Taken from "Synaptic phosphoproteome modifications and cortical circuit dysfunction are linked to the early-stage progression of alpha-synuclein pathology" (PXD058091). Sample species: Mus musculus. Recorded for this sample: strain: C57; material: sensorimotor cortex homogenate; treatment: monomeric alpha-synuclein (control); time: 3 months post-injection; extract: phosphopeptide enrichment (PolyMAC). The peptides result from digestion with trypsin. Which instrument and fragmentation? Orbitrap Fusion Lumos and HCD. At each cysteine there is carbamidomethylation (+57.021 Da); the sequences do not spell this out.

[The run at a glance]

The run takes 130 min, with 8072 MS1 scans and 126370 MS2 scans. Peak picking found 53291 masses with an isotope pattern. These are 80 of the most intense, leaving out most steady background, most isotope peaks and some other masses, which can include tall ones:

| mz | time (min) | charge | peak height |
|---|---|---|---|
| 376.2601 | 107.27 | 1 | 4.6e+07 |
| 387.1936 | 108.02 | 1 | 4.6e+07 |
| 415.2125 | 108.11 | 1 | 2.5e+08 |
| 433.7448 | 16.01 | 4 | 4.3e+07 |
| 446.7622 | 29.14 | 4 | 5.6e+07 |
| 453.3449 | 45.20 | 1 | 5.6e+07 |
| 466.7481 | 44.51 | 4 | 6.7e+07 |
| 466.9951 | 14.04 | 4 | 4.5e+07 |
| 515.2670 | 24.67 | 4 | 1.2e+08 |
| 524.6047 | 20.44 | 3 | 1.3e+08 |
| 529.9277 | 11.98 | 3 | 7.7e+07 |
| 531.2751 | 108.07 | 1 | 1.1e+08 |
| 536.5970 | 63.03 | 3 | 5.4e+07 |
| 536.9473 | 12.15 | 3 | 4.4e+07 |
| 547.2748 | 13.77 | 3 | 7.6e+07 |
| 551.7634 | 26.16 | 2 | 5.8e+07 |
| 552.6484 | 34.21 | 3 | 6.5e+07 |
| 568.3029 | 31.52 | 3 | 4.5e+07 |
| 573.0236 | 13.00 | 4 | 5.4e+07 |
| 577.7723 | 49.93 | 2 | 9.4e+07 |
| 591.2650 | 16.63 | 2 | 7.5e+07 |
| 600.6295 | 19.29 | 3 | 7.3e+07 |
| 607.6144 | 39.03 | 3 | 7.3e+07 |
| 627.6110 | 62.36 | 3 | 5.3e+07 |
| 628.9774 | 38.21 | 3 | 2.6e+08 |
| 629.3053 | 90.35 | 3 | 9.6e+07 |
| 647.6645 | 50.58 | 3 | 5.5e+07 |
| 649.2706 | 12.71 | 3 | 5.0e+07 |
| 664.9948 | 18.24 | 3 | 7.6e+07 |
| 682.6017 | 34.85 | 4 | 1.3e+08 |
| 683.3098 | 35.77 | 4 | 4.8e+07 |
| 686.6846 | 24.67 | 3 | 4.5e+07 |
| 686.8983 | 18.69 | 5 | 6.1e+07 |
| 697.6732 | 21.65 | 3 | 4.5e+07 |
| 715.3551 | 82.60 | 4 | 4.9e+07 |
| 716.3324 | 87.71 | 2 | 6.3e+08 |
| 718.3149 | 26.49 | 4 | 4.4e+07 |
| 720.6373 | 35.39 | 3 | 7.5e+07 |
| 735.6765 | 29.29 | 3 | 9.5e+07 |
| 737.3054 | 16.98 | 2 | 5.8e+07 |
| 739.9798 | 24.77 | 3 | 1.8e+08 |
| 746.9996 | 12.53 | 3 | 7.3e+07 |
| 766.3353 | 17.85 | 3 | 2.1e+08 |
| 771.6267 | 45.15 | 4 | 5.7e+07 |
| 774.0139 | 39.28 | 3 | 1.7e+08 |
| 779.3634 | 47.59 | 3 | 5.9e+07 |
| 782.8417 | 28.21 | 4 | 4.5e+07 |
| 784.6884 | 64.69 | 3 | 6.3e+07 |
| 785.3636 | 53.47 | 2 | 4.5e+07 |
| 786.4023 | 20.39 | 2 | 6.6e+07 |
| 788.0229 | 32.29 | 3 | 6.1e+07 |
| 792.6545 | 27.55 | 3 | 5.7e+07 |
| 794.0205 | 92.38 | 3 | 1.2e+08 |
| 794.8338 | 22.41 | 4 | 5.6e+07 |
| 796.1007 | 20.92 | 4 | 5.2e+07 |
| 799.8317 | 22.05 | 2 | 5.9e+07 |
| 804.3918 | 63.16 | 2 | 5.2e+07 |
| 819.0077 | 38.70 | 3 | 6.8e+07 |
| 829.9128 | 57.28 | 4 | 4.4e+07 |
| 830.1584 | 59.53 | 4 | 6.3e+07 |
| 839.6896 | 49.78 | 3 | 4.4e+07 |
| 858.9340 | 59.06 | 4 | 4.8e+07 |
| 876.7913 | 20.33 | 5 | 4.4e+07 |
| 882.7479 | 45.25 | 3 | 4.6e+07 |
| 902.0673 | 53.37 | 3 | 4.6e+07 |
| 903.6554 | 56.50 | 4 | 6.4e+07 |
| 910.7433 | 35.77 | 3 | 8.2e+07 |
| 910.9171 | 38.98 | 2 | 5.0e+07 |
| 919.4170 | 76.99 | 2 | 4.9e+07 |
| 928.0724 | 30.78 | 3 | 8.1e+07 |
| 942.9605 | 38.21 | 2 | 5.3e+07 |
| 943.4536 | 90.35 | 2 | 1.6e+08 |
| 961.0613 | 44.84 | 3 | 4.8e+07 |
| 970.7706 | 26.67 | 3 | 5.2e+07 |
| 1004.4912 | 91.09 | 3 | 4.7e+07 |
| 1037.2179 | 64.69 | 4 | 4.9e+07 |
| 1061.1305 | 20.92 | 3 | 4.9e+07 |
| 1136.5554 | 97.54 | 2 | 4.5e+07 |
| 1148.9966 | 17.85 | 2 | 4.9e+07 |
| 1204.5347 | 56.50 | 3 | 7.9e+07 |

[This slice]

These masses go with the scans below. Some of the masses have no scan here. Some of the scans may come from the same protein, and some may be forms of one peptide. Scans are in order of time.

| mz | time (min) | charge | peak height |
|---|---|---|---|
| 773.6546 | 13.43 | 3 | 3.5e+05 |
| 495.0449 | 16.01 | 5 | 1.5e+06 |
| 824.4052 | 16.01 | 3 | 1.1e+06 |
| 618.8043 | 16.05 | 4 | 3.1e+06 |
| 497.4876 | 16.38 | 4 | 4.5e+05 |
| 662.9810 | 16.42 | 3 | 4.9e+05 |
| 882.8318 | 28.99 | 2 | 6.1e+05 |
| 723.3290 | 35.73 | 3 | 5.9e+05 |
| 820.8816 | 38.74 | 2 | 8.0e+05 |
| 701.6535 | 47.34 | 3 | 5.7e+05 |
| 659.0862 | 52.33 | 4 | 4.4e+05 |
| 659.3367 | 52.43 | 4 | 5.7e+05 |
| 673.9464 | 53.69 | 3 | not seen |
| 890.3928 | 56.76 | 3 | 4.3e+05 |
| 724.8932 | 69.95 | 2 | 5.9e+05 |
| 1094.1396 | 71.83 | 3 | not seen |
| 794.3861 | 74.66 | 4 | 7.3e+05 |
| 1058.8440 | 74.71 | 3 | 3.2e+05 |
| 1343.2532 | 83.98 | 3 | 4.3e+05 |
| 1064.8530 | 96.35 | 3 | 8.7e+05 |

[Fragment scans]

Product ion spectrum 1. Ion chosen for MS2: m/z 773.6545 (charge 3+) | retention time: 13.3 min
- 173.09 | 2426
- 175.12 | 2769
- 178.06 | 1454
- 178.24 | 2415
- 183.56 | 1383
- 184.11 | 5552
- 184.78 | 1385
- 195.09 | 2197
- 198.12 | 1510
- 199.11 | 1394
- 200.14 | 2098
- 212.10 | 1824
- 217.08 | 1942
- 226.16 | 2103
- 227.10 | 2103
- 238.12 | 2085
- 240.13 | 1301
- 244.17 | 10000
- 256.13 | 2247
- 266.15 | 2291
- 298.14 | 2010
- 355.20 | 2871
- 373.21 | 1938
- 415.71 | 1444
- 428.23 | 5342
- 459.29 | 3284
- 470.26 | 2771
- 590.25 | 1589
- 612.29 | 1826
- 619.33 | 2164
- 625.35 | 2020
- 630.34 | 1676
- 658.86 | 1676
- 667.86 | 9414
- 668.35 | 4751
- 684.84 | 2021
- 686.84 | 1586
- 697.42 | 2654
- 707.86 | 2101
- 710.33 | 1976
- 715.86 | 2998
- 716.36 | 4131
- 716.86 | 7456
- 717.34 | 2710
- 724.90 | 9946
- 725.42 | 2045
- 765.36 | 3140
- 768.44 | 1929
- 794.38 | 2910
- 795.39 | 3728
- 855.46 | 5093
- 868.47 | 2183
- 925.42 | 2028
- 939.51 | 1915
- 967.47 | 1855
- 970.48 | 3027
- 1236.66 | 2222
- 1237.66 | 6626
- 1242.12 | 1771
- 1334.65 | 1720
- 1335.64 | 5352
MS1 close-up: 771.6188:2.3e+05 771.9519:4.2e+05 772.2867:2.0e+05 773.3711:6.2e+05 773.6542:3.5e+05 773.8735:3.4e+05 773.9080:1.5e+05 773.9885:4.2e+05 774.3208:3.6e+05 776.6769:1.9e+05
Leading candidate: ATTDNS[Phospho]PS[Phospho]SKAEDGPAKEEPK
Probability correct: 0.30
Competing matches: ATTDNSPS[Phospho]S[Phospho]KAEDGPAKEEPK (confidence 0.20); ATTDNS[Phospho]PSS[Phospho]KAEDGPAKEEPK (confidence 0.20); ATT[Phospho]DNS[Phospho]PSSKAEDGPAKEEPK (confidence 0.10); another sequence or form (confidence 0.20)
Ions assigned, assuming the first:
ion	m/z
y2	244.17
y8^2	428.23
y8	855.46
y9	970.48
y3-H2O	355.20
b2	173.09
b3-H2O	256.13
y2-H2O	226.16
y3	373.21
y5	630.34

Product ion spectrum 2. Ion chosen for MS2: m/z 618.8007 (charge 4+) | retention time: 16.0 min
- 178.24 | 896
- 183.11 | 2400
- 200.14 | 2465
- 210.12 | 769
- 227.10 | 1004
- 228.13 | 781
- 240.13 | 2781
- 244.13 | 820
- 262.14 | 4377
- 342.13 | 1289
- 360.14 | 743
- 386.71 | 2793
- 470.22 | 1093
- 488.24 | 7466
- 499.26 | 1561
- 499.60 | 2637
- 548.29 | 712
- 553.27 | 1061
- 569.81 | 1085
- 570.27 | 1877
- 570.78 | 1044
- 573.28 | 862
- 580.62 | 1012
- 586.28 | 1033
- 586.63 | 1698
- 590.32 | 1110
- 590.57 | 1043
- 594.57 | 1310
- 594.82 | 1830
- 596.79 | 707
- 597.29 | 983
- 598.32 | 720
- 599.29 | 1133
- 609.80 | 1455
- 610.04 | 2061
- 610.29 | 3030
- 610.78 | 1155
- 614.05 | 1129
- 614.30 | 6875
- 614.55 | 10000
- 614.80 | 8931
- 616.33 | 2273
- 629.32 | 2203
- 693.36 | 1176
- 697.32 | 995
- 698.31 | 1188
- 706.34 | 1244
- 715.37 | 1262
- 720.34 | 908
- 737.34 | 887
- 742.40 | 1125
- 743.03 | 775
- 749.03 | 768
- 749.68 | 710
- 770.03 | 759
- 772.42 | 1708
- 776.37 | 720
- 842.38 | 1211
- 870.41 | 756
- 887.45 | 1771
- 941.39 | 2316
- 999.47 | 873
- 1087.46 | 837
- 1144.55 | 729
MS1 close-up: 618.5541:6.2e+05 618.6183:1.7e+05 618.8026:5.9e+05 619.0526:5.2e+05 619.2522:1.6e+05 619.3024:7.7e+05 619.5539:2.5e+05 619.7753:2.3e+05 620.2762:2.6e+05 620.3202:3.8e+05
Leading candidate: QVEKN[Deamidated]DEDQKIEQDGVKPEDK
Probability correct: 0.90
Competing matches: QVEKNDEDQ[Deamidated]KIEQDGVKPEDK (confidence 0.05)
Ions assigned, assuming the first:
ion	m/z
parent-NH3^4	614.55
parent-NH3^4 iso1	614.80
y4	488.24
parent-H2O^4	614.30
y2	262.14
y7^2	386.71
a2	200.14
b8-H2O	941.39
y5	616.33
y11^2	629.32
y8	887.45
y7	772.42
y15^3	586.63
internal PED	342.13
b14-NH3^2	842.38
b6-NH3	698.31
y12^2	693.36
y4-H2O	470.22
internal PE	227.10
b6-H2O	697.32
b12-H2O^2	720.34
b9	1087.46
y2-H2O	244.13
b2	228.13
b2-H2O	210.12
y19^3	749.03
y8-NH3	870.41
y10	1144.55
y5-H2O	598.32

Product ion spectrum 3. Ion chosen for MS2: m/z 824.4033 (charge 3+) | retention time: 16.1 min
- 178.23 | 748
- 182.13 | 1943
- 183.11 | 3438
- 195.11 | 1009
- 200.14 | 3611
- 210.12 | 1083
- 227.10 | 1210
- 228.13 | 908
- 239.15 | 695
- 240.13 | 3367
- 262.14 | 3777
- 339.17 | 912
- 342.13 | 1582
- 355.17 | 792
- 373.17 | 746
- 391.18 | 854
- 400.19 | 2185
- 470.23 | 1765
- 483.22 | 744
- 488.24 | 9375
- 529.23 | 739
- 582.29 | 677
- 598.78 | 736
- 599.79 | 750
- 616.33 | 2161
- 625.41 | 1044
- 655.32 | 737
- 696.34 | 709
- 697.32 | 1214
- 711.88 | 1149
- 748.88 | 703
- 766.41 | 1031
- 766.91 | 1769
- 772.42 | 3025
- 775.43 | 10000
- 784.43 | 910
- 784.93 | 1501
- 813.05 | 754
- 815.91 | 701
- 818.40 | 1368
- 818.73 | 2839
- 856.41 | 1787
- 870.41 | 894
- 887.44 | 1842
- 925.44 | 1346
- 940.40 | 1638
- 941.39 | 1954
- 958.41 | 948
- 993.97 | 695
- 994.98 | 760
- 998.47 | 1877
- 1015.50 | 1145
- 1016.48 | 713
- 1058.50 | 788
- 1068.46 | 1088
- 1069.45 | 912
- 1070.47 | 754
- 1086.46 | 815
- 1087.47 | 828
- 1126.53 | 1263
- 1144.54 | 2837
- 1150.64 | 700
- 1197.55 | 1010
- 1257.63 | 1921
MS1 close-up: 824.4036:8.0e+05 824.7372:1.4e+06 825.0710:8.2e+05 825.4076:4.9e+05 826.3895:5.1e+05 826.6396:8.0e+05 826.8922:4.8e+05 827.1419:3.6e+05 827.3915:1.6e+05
Relative to scan 2, this peptide measures about 0.99 Da lighter. Shared peaks include scan 2's b2, y2, y4, y5, y7, y8 and y10. Shifted by that mass: scan 2's b9 to 1086.46.
Leading candidate: QVEKNDEDQKIEQDGVKPEDK
Probability correct: 0.99
Ions assigned:
ion	m/z
y4	488.24
y2	262.14
a2	200.14
y7	772.42
parent-NH3^3	818.73
y10	1144.54
y5	616.33
b8-NH3	941.39
y11	1257.63
y9-NH3	998.47
y8	887.44
y4-H2O	470.23
b8-H2O	940.40
internal PED	342.13
parent-H2O^3	818.40
y10-H2O	1126.53
b6-NH3	697.32
internal PE	227.10
y9	1015.50
b9-H2O	1068.46
b2-H2O	210.12
b10-NH3	1197.55
b8	958.41
b3-H2O	339.17
b9-NH3	1069.45
b2	228.13
y8-NH3	870.41
y3	391.18
b9 iso1	1087.47
b9	1086.46
y3-H2O	373.17
b11-H2O^2	655.32
b10-H2O^2	598.78
b6-H2O	696.34
y13-NH3^2	748.88
y17^2	993.97
b5-NH3	582.29

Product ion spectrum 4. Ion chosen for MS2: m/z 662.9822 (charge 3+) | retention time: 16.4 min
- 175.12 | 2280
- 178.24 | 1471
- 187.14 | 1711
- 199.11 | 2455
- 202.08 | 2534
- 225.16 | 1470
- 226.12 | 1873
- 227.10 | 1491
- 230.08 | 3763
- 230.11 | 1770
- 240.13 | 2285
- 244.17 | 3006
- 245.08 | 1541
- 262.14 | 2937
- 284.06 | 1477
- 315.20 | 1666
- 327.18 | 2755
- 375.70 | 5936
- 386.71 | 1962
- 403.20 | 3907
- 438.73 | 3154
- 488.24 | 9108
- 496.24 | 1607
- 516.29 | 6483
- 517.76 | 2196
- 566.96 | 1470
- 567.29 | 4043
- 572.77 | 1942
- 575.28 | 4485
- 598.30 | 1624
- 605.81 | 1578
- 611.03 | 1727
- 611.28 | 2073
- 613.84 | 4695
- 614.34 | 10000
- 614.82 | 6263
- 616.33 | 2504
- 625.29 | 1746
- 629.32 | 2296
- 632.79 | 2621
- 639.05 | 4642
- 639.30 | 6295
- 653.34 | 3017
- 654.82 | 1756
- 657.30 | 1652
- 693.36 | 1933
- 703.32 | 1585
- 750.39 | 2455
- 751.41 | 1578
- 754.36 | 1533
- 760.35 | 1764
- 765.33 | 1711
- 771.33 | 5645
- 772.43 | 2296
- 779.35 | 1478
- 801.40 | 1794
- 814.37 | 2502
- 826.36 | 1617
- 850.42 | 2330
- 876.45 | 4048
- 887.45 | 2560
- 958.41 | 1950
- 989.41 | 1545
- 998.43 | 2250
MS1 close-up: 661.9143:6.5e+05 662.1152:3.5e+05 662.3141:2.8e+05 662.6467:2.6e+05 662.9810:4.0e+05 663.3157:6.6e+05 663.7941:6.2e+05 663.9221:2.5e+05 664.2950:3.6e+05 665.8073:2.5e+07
Compared with scan 3, the neutral mass is about 484.26 Da lighter. The peaks in common include scan 3's y2, y4, y5, y7 and y8.
Leading candidate: NDEDQKIEQDGVKPEDK
Probability correct: 0.99
Ions assigned:
ion	m/z
y4	488.24
b2	230.08
y2	262.14
y8	887.45
a2	202.08
y5	616.33
y11^2	629.32
y7	772.43
y7^2	386.71
y10^2	572.77
y12^2	693.36
parent-NH3^3	657.30
b7-NH3	826.36

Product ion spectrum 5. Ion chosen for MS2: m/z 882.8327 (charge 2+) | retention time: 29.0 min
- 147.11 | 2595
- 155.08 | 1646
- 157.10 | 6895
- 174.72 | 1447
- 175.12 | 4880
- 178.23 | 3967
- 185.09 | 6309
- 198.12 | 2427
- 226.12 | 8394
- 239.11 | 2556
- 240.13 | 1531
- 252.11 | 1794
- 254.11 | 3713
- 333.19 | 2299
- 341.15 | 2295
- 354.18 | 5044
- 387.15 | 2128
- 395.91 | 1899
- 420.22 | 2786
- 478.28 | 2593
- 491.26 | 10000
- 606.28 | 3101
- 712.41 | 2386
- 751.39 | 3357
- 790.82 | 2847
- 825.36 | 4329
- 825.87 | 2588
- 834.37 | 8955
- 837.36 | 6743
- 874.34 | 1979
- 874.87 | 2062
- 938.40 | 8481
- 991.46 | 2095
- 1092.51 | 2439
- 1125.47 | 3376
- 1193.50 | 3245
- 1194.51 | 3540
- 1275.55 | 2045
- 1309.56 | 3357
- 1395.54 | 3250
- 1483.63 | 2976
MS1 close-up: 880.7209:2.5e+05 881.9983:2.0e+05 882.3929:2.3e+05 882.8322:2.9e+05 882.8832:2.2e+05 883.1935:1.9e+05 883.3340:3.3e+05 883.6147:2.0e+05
Leading candidate: SPSSDS[Phospho]WTCADASTGR
Probability correct: 0.95
Ions assigned:
ion	m/z
y5	491.26
y9	938.40
a2	157.10
y8	837.36
b2	185.09
y1	175.12
b3-H2O	254.11
y11-H3PO4 iso1	1194.51
y13-H3PO4	1395.54
y11-H3PO4	1193.50
y6	606.28
y4	420.22
y3	333.19
b4-H2O	341.15
internal PSSD	387.15

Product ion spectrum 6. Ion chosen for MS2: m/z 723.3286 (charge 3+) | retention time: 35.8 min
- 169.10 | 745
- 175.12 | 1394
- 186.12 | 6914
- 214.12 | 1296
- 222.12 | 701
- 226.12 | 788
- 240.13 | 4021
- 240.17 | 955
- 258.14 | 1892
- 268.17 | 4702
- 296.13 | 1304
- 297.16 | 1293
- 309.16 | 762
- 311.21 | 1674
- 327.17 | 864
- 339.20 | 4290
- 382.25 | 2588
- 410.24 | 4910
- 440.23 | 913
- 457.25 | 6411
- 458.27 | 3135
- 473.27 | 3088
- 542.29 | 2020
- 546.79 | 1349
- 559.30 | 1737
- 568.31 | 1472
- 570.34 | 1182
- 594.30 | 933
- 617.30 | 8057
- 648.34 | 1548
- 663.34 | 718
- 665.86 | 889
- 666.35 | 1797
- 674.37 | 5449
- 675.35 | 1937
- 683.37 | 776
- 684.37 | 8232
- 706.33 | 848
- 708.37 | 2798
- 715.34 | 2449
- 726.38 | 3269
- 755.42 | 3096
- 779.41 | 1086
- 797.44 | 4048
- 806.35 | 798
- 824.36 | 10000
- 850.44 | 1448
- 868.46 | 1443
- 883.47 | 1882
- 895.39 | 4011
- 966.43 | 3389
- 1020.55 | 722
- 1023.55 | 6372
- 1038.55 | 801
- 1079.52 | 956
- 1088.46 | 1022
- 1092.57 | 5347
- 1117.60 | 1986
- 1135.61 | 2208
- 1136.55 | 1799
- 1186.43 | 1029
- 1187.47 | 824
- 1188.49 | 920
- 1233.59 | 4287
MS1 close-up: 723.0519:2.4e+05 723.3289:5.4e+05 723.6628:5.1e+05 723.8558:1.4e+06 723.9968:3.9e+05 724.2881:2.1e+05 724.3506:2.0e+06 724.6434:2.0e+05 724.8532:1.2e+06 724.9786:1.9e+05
Leading candidate: KVS[Phospho]MEQCGGEVQGQIPGRQ
Probability correct: 0.90
Ions assigned:
ion	m/z
y4	457.25
y7	755.42
y8	883.47
y5	570.34
b10	1186.43
b10-H3PO4	1088.46
y4-NH3	440.23

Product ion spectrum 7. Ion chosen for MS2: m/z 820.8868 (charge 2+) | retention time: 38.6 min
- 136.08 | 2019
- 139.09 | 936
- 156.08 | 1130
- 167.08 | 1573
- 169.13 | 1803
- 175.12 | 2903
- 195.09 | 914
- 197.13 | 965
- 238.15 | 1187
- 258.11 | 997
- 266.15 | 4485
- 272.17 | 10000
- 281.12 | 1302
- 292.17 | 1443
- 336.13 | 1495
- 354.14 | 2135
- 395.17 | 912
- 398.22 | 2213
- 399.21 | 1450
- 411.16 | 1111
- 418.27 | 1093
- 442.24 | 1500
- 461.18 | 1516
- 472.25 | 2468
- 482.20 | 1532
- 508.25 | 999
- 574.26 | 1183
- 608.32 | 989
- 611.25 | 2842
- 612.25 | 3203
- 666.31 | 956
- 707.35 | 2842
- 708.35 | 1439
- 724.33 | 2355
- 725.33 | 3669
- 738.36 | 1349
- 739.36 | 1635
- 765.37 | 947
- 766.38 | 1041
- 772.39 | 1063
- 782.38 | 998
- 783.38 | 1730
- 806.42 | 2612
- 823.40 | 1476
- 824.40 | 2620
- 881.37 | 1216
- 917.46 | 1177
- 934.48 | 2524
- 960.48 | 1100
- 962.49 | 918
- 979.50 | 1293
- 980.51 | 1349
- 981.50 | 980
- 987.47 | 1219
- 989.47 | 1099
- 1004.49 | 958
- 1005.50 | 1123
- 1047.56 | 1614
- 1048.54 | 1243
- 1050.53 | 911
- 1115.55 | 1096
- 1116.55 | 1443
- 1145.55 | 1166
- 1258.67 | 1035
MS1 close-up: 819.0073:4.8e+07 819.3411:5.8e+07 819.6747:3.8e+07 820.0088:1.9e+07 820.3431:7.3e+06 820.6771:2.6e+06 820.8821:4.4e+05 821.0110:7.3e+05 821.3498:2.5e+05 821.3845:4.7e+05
Leading candidate: QSS[Phospho]PNLQVSSDGTLK
Probability correct: 0.65
Competing matches: QS[Phospho]SPNLQVSSDGTLK (confidence 0.25)
Ions assigned, assuming the first:
ion	m/z
y7	707.35
y8	806.42
y9	934.48
y10	1047.56
y9-NH3	917.46
y4	418.27
y12	1258.67

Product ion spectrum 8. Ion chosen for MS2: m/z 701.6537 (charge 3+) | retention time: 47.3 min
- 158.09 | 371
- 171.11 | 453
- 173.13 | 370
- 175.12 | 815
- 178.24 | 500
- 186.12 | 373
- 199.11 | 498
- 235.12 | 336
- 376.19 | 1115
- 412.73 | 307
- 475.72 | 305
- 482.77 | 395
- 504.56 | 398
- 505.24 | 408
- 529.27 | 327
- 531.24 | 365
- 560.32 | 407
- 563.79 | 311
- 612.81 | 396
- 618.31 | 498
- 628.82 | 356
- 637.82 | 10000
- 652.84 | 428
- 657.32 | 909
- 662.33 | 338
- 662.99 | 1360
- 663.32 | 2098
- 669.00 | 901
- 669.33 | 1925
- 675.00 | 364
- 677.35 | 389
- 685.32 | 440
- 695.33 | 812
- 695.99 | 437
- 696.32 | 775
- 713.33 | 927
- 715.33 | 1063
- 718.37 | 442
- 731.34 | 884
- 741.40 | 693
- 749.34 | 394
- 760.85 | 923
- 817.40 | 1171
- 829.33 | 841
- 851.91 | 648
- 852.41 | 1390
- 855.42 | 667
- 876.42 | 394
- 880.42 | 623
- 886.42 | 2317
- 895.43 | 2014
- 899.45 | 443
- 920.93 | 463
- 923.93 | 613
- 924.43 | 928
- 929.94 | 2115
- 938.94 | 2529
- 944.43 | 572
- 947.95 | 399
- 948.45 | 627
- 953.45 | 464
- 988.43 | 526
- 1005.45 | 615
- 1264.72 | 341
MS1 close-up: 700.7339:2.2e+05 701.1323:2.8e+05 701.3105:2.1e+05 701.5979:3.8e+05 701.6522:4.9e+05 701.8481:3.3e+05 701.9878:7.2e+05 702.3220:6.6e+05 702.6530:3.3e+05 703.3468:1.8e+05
Leading candidate: KSSS[Phospho]LMDIREEELEGGSR
Probability correct: 0.90
Competing matches: KSS[Phospho]SLMDIREEELEGGSR (confidence 0.10)
Ions assigned, assuming the first:
ion	m/z
y11^2	637.82
y17-H3PO4^2	938.94
y16-H3PO4^2	895.43
parent-H3PO4^3 iso1	669.33
y14^2	817.40
y4	376.19
y13^2	760.85
parent-H3PO4^3	669.00
b7-H3PO4	731.34
b7	829.33
y1	175.12
y12^2	695.33
parent-NH3^3 iso1	696.32
y15-H3PO4^2	851.91
y9	1005.45
y16^2	944.43
y9-NH3	988.43
b2-NH3	199.11
y6	618.31
parent-NH3^3	695.99
y5	505.24
y1-NH3	158.09
y11-H2O^2	628.82

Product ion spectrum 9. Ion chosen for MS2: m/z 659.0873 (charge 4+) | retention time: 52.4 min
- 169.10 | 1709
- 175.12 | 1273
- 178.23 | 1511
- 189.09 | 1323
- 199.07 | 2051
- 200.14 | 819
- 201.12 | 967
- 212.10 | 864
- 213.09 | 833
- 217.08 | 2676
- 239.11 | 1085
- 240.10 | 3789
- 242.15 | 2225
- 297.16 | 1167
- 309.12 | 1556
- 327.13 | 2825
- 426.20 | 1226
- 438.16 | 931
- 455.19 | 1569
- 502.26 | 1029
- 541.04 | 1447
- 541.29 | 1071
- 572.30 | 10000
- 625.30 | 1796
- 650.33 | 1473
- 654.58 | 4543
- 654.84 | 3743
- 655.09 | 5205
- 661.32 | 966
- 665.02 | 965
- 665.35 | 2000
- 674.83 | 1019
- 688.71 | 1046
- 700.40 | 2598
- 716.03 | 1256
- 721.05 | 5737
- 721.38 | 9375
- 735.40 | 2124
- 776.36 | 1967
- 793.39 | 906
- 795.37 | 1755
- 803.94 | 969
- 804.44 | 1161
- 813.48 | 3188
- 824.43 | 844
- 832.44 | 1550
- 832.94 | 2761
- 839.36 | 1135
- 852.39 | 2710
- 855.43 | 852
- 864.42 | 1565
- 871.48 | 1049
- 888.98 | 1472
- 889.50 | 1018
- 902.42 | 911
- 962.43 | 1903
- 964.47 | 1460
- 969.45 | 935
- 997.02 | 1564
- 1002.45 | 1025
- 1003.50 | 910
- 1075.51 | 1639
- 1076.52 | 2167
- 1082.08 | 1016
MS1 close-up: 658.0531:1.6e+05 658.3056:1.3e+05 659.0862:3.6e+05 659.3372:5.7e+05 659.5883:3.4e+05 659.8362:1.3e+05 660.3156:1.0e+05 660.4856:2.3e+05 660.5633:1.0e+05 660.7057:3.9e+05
Leading candidate: QQSEPASELGHSLNENVLKPAQEK
Probability correct: 0.90
Ions assigned:
ion	m/z
y5	572.30
y20^3 iso1	721.38
y20^3	721.05
parent-NH3^4 iso1	655.09
parent-H2O^4	654.58
b2-NH3	240.10
parent-NH3^4	654.84
y7	813.48
b3-NH3	327.13
y15^2 iso1	832.94
b16-H2O^2	852.39
internal SE	217.08
y6	700.40
y13^2	735.40
internal SE-H2O	199.07
y18^3 iso1	665.35
b15-H2O^2	795.37
internal PA	169.10
b4-H2O	455.19
y18^2	997.02
y15^2	832.44
y16^2	888.98
internal SE-CO	189.09
internal PAQE	426.20
internal PAQ	297.16
y14^2 iso1	804.44
b8-H2O	839.36
b2-H2O	239.11
y19^3	688.71
y14^2	803.94
internal SL	201.12
y18^3	665.02
b17-NH3^2	902.42

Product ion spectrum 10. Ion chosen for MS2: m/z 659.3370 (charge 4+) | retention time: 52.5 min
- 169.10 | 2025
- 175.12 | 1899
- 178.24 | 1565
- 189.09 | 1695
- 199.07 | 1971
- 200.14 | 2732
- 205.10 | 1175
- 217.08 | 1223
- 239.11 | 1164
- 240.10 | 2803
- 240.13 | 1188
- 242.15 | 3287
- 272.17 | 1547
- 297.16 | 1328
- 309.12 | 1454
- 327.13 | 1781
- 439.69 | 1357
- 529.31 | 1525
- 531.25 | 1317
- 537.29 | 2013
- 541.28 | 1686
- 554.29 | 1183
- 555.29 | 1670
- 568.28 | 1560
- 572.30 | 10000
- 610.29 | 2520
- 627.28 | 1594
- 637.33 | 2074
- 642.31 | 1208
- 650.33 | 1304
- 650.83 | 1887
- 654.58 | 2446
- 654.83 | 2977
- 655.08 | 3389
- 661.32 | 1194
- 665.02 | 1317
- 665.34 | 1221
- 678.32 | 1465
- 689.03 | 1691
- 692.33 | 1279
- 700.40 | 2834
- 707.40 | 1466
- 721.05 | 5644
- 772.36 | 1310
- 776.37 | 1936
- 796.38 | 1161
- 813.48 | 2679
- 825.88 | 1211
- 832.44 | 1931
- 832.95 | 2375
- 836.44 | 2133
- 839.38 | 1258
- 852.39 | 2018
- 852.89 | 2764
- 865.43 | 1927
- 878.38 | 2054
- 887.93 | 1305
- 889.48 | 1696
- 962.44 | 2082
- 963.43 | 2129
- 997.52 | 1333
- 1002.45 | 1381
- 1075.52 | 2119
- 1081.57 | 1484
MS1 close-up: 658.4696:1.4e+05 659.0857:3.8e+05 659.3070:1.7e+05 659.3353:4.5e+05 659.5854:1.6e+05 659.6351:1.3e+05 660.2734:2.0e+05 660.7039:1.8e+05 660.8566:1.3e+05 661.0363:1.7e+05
Leading candidate: QQSEPASELGHSLNENVLKPAQEK selected as M+1
Probability correct: 0.35
Competing matches: QQSEPASELGHSLN[Deamidated]ENVLKPAQEK (confidence 0.25); QQSEPASELGHSLNEN[Deamidated]VLKPAQEK (confidence 0.20); another sequence or form (confidence 0.20)
Ions assigned, assuming the first:
ion	m/z
y5	572.30
y20^3	721.05
parent-NH3^4 iso1	655.08
parent-NH3^4	654.83
y6	700.40
b2-NH3	240.10
b16-NH3^2	852.89
y7	813.48
parent-H2O^4	654.58
y15^2 iso1	832.95
b16-H2O^2	852.39
y15^2	832.44
b3-NH3	327.13
y15^3	555.29
internal PAQ	297.16
y18^3	665.02
y5-H2O	554.29
b2-H2O	239.11

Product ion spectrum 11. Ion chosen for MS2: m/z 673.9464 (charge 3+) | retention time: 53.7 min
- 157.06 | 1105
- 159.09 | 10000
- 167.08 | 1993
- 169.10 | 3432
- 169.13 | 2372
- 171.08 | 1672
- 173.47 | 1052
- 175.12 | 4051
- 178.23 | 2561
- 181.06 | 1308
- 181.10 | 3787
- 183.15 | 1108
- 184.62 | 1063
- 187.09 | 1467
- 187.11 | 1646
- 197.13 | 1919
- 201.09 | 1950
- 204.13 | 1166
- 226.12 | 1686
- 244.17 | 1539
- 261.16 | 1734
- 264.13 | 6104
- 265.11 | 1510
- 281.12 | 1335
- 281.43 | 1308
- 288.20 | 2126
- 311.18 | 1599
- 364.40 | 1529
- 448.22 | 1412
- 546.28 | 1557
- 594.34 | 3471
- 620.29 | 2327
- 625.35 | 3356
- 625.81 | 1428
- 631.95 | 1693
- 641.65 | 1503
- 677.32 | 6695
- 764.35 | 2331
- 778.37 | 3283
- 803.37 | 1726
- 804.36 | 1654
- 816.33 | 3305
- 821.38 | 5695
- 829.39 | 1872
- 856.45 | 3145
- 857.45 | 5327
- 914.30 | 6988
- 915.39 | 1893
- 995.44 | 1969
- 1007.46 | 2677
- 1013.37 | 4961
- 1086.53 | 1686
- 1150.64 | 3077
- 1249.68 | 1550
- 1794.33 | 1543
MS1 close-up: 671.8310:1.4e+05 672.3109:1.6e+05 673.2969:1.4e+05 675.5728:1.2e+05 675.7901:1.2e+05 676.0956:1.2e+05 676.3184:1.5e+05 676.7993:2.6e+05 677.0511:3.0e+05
Leading candidate: RSSDS[Phospho]WDVWGSGSASNNK
Probability correct: 0.45
Competing matches: RSS[Phospho]DSWDVWGSGSASNNK (confidence 0.25); RS[Phospho]SDSWDVWGSGSASNNK (confidence 0.20)
Ions assigned, assuming the first:
ion	m/z
Imm-W	159.09
b7	914.30
y7	677.32
y9	821.38
b8	1013.37
b7-H3PO4	816.33
y10	1007.46
y8	764.35
y6	620.29
b8-H3PO4	915.39
y2	261.16
y9-H2O	803.37

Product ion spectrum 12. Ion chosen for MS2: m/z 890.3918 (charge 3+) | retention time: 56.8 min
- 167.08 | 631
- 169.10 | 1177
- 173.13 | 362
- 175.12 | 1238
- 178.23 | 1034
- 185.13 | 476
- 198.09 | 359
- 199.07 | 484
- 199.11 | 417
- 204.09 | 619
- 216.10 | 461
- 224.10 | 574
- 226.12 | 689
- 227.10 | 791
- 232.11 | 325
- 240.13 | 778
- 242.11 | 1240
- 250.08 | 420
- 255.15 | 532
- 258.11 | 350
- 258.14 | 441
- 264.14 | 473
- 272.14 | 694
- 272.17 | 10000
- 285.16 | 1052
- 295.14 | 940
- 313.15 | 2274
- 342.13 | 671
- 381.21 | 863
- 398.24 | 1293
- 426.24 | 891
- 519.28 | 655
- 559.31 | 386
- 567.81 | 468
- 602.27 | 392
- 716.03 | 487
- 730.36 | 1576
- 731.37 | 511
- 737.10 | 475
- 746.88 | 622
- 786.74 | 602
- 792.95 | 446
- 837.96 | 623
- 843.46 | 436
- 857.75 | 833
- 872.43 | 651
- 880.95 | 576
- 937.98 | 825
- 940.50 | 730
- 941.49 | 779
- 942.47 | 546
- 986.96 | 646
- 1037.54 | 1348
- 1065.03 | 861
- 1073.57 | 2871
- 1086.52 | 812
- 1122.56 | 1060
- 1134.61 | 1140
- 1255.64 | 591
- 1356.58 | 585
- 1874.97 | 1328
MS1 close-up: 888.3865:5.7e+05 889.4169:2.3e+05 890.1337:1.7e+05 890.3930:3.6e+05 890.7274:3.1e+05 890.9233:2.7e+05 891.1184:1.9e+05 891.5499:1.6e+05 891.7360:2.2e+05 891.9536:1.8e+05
Leading candidate: S[Phospho]SQSLEEKSQS[Phospho]PSPPPLPEDLEK
Probability correct: 0.15
Competing matches: SSQSLEEKSQS[Phospho]PS[Phospho]PPPLPEDLEK (confidence 0.15); SSQS[Phospho]LEEKSQS[Phospho]PSPPPLPEDLEK (confidence 0.15); SS[Phospho]QSLEEKSQS[Phospho]PSPPPLPEDLEK (confidence 0.10); another sequence or form (confidence 0.45)
Ions assigned, assuming the first:
ion	m/z
y6	730.36
y9	1037.54
y10	1134.61
b10-H3PO4	1086.52
y8	940.50
y9^2	519.28
y10^2	567.81
y2-H2O	258.14
y7	843.46

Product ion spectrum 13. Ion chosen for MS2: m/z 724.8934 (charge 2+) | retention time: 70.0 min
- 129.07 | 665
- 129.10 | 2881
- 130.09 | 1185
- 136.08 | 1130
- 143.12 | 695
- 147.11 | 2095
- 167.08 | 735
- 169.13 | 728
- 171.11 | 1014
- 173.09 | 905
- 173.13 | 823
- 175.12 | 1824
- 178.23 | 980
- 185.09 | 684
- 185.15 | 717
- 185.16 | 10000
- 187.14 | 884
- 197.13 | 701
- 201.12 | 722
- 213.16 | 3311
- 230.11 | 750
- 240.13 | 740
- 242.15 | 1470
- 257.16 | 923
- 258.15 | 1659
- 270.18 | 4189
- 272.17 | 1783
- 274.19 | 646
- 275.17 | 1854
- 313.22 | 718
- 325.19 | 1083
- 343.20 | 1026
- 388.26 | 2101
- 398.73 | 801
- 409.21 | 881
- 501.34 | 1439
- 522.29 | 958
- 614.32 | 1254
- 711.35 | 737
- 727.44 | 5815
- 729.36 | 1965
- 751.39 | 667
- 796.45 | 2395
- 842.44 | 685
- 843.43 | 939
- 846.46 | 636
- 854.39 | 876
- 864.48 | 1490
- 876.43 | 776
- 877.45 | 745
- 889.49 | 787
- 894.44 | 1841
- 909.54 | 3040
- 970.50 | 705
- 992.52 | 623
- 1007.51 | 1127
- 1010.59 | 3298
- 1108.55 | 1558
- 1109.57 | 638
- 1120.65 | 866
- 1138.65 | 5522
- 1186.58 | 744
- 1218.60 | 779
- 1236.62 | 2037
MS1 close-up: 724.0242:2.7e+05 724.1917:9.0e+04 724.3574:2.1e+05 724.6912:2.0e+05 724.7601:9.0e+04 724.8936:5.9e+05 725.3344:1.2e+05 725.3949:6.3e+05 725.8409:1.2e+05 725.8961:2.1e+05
Leading candidate: VLGATLS[Phospho]PELIQK
Probability correct: 0.99
Ions assigned:
ion	m/z
a2	185.16
y6	727.44
y11-H3PO4	1138.65
b3	270.18
b2	213.16
y9-H3PO4	1010.59
y8-H3PO4	909.54
y1-H2O	129.10
y7-H3PO4	796.45
y3	388.26
y1	147.11
y11	1236.62
y2	275.17
y7	894.44
y2-NH3	258.15
internal IQ	242.15
y4	501.34
y1-NH3	130.09
y8	1007.51
internal LGAT	343.20
internal LG	171.11
y2-H2O	257.16
internal AT	173.09
y7-H3PO4^2	398.73
y7-H2O	876.43
internal GAT	230.11
internal LG-CO	143.12
internal GA	129.07

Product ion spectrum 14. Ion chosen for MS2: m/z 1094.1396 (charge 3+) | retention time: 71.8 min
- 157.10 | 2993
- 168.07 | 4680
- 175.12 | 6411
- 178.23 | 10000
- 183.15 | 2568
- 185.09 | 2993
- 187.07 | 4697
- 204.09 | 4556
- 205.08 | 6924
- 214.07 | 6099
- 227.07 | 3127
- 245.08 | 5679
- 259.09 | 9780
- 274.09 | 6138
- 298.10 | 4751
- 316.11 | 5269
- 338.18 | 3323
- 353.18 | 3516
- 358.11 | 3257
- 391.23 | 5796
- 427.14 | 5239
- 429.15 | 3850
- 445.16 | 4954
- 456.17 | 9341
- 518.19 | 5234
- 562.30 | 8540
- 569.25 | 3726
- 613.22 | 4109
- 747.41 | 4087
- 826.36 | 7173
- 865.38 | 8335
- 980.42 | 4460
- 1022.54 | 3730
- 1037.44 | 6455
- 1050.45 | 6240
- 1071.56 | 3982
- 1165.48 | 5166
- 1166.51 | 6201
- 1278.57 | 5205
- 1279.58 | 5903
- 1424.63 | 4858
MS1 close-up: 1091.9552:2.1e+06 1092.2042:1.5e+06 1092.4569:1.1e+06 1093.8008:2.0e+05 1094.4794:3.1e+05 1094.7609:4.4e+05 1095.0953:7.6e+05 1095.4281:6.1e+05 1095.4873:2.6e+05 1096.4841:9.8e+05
Leading candidate: VGVDPDQDPPPNNDS[Phospho]FQVLQGDGMDSVGGSR selected as M+1
Probability correct: 0.85
Competing matches: another sequence or form (confidence 0.15)
Ions assigned:
ion	m/z
internal DPDQ	456.17
y6	562.30
y9	865.38
b8	826.36
y11	1037.44
y1	175.12
y13 iso1	1279.58
y13	1278.57
y12	1165.48
y10	980.42
b4-H2O	353.18
b2	157.10

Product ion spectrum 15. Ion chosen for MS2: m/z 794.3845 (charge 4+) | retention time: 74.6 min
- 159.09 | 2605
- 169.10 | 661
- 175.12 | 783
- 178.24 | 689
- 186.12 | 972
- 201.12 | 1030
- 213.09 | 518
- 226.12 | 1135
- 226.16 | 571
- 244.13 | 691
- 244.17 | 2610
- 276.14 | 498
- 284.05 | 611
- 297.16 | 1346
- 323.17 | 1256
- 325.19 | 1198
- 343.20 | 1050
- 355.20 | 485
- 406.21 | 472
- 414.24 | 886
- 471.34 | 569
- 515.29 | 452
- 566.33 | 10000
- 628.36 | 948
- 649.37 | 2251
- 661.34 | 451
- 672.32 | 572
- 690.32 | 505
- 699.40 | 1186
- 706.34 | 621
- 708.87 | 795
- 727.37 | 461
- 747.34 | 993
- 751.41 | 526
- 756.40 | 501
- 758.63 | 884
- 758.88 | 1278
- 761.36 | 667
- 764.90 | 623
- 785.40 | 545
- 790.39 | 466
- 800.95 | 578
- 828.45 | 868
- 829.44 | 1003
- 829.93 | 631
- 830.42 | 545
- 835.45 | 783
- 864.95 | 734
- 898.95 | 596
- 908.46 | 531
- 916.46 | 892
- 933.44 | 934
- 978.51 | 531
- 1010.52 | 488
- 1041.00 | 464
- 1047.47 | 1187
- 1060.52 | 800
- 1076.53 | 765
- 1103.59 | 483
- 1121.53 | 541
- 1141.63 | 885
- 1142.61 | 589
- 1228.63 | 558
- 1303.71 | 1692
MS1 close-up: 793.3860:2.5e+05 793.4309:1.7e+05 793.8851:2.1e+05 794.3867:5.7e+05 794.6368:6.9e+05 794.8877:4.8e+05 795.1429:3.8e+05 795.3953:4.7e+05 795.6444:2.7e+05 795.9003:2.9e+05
Leading candidate: DKVATLAEGKEWSLESSPAQNWT[Phospho]PPQPK
Probability correct: 0.99
Ions assigned:
ion	m/z
y5	566.33
y2	244.17
Imm-W	159.09
y6-H3PO4	649.37
internal PAQ	297.16
internal PPQ	323.17
b3-H2O	325.19
y8	1047.47
b7	699.40
b2-H2O	226.12
b3	343.20
internal SL	201.12
b15^2	829.44
y6	747.34
internal GK	186.12
b6	628.36
y7	933.44
b17^2	916.46
b4	414.24
b8	828.45
y7-H3PO4	835.45
internal PA	169.10
b14^2	764.90
b11	1142.61
y11^2	672.32
y2-H2O	226.16
b21^2	1121.53
b14-NH3^2	756.40
y3-NH3	355.20
b8-NH3^2	406.21
b5	515.29

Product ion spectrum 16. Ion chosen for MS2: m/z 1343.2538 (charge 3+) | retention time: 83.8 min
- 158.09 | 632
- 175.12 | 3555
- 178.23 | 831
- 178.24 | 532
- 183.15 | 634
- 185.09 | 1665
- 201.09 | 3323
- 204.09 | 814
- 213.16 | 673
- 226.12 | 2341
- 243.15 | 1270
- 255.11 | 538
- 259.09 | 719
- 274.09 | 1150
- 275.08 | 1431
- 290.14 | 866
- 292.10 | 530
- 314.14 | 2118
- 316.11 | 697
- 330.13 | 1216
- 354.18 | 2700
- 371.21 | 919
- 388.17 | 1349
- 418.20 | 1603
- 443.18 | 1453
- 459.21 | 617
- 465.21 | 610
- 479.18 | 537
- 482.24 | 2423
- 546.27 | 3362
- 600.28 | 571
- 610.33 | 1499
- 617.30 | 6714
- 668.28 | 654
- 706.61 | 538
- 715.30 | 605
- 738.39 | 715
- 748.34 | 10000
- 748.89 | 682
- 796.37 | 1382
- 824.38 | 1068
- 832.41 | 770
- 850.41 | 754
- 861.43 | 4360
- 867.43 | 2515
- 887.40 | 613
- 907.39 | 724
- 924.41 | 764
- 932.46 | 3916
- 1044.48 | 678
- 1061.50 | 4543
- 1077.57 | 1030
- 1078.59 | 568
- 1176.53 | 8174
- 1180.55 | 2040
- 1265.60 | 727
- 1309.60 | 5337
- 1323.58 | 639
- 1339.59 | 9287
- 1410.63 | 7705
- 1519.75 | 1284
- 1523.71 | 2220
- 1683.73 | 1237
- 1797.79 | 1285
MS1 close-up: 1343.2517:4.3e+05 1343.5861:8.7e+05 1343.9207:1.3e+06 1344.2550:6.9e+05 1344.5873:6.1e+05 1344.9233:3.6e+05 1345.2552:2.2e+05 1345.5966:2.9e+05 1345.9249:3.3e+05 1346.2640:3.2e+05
Leading candidate: [Acetyl]-AAEEPQQQKQEPLGSDS[Phospho]EGVNCLAYDEAIMAQQDR
Probability correct: 0.65
Competing matches: [Acetyl]-AAEEPQQQKQEPLGS[Phospho]DSEGVNCLAYDEAIMAQQDR (confidence 0.35)
Ions assigned, assuming the first:
ion	m/z
y6	748.34
y11	1339.59
y10	1176.53
y12	1410.63
y5	617.30
b11	1309.60
y9	1061.50
y7	861.43
y8	932.46
y1	175.12
y4	546.27
internal AE	201.09
internal PQQ	354.18
internal PQQQ	482.24
internal PQ	226.12
y13	1523.71
b3	314.14
b10	1180.55
b2	185.09
y3	418.20
internal PQQQK	610.33
b4	443.18
internal NC	275.08
internal NCL	388.17
y15	1797.79
b13	1519.75
y14	1683.73
internal AEE	330.13
y2	290.14
b15^2	832.41
b8	924.41
b8-NH3	907.39
internal EE	259.09
internal PQQQKQ	738.39
internal DEA	316.11
y9-NH3	1044.48
b6	668.28
y1-NH3	158.09
internal NCLA	459.21
y5-NH3	600.28

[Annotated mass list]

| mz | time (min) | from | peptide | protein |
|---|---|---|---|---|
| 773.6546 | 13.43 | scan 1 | ATTDNS[Phospho]PS[Phospho]SKAEDGPAKEEPK (site uncertain) | Gap43 |
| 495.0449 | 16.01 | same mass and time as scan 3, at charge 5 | QVEKNDEDQKIEQDGVKPEDK | Gap43 |
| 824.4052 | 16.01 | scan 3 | QVEKNDEDQKIEQDGVKPEDK | Gap43 |
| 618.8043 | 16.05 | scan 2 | QVEKN[Deamidated]DEDQKIEQDGVKPEDK (site uncertain) | Gap43 |
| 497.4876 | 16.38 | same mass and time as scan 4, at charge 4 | NDEDQKIEQDGVKPEDK | Gap43 |
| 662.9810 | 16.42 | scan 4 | NDEDQKIEQDGVKPEDK | Gap43 |
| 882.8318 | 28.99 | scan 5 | SPSSDS[Phospho]WTCADASTGR | Arfgap1 |
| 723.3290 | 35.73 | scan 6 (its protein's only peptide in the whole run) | KVS[Phospho]MEQCGGEVQGQIPGRQ | Dlgap4 (rests on one peptide) |
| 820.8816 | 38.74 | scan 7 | QSS[Phospho]PNLQVSSDGTLK (site uncertain) | Pcdhgc5 |
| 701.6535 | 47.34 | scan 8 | KSSS[Phospho]LMDIREEELEGGSR (site uncertain) | Als2 |
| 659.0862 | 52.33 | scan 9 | QQSEPASELGHSLNENVLKPAQEK | a variant or close relative of Arfgap1 |
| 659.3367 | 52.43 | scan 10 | QQSEPASELGHSLNENVLKPAQEK selected as M+1 (modification uncertain) | a variant or close relative of Arfgap1 |
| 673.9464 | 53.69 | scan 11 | RSSDS[Phospho]WDVWGSGSASNNK (site uncertain) | Arfgap1 |
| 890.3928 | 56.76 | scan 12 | S[Phospho]SQSLEEKSQS[Phospho]PSPPPLPEDLEK (only a guess) | Acin1, if the peptide is right |
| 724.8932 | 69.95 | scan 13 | VLGATLS[Phospho]PELIQK | Npepps |
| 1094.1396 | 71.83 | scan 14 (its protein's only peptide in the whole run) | VGVDPDQDPPPNNDS[Phospho]FQVLQGDGMDSVGGSR selected as M+1 | Slc9a7 (rests on one peptide) |
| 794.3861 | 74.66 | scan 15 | DKVATLAEGKEWSLESSPAQNWT[Phospho]PPQPK | Arfgap1 |
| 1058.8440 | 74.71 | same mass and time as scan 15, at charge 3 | DKVATLAEGKEWSLESSPAQNWT[Phospho]PPQPK | Arfgap1 |
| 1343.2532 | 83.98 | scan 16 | [Acetyl]-AAEEPQQQKQEPLGSDS[Phospho]EGVNCLAYDEAIMAQQDR (site uncertain) | Otub1 |
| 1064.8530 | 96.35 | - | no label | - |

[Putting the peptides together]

- Scans 1, 2, 3 and 4: 3 peptides of Neuromodulin (Gap43, P06837). These scans cover residues 10-30 and 137-157 of its 227 residues.
- Scans 5, 9, 10, 11 and 15: 4 peptides of ADP-ribosylation factor GTPase-activating protein 1 (Arfgap1, Q9EPJ9) or of its close relatives.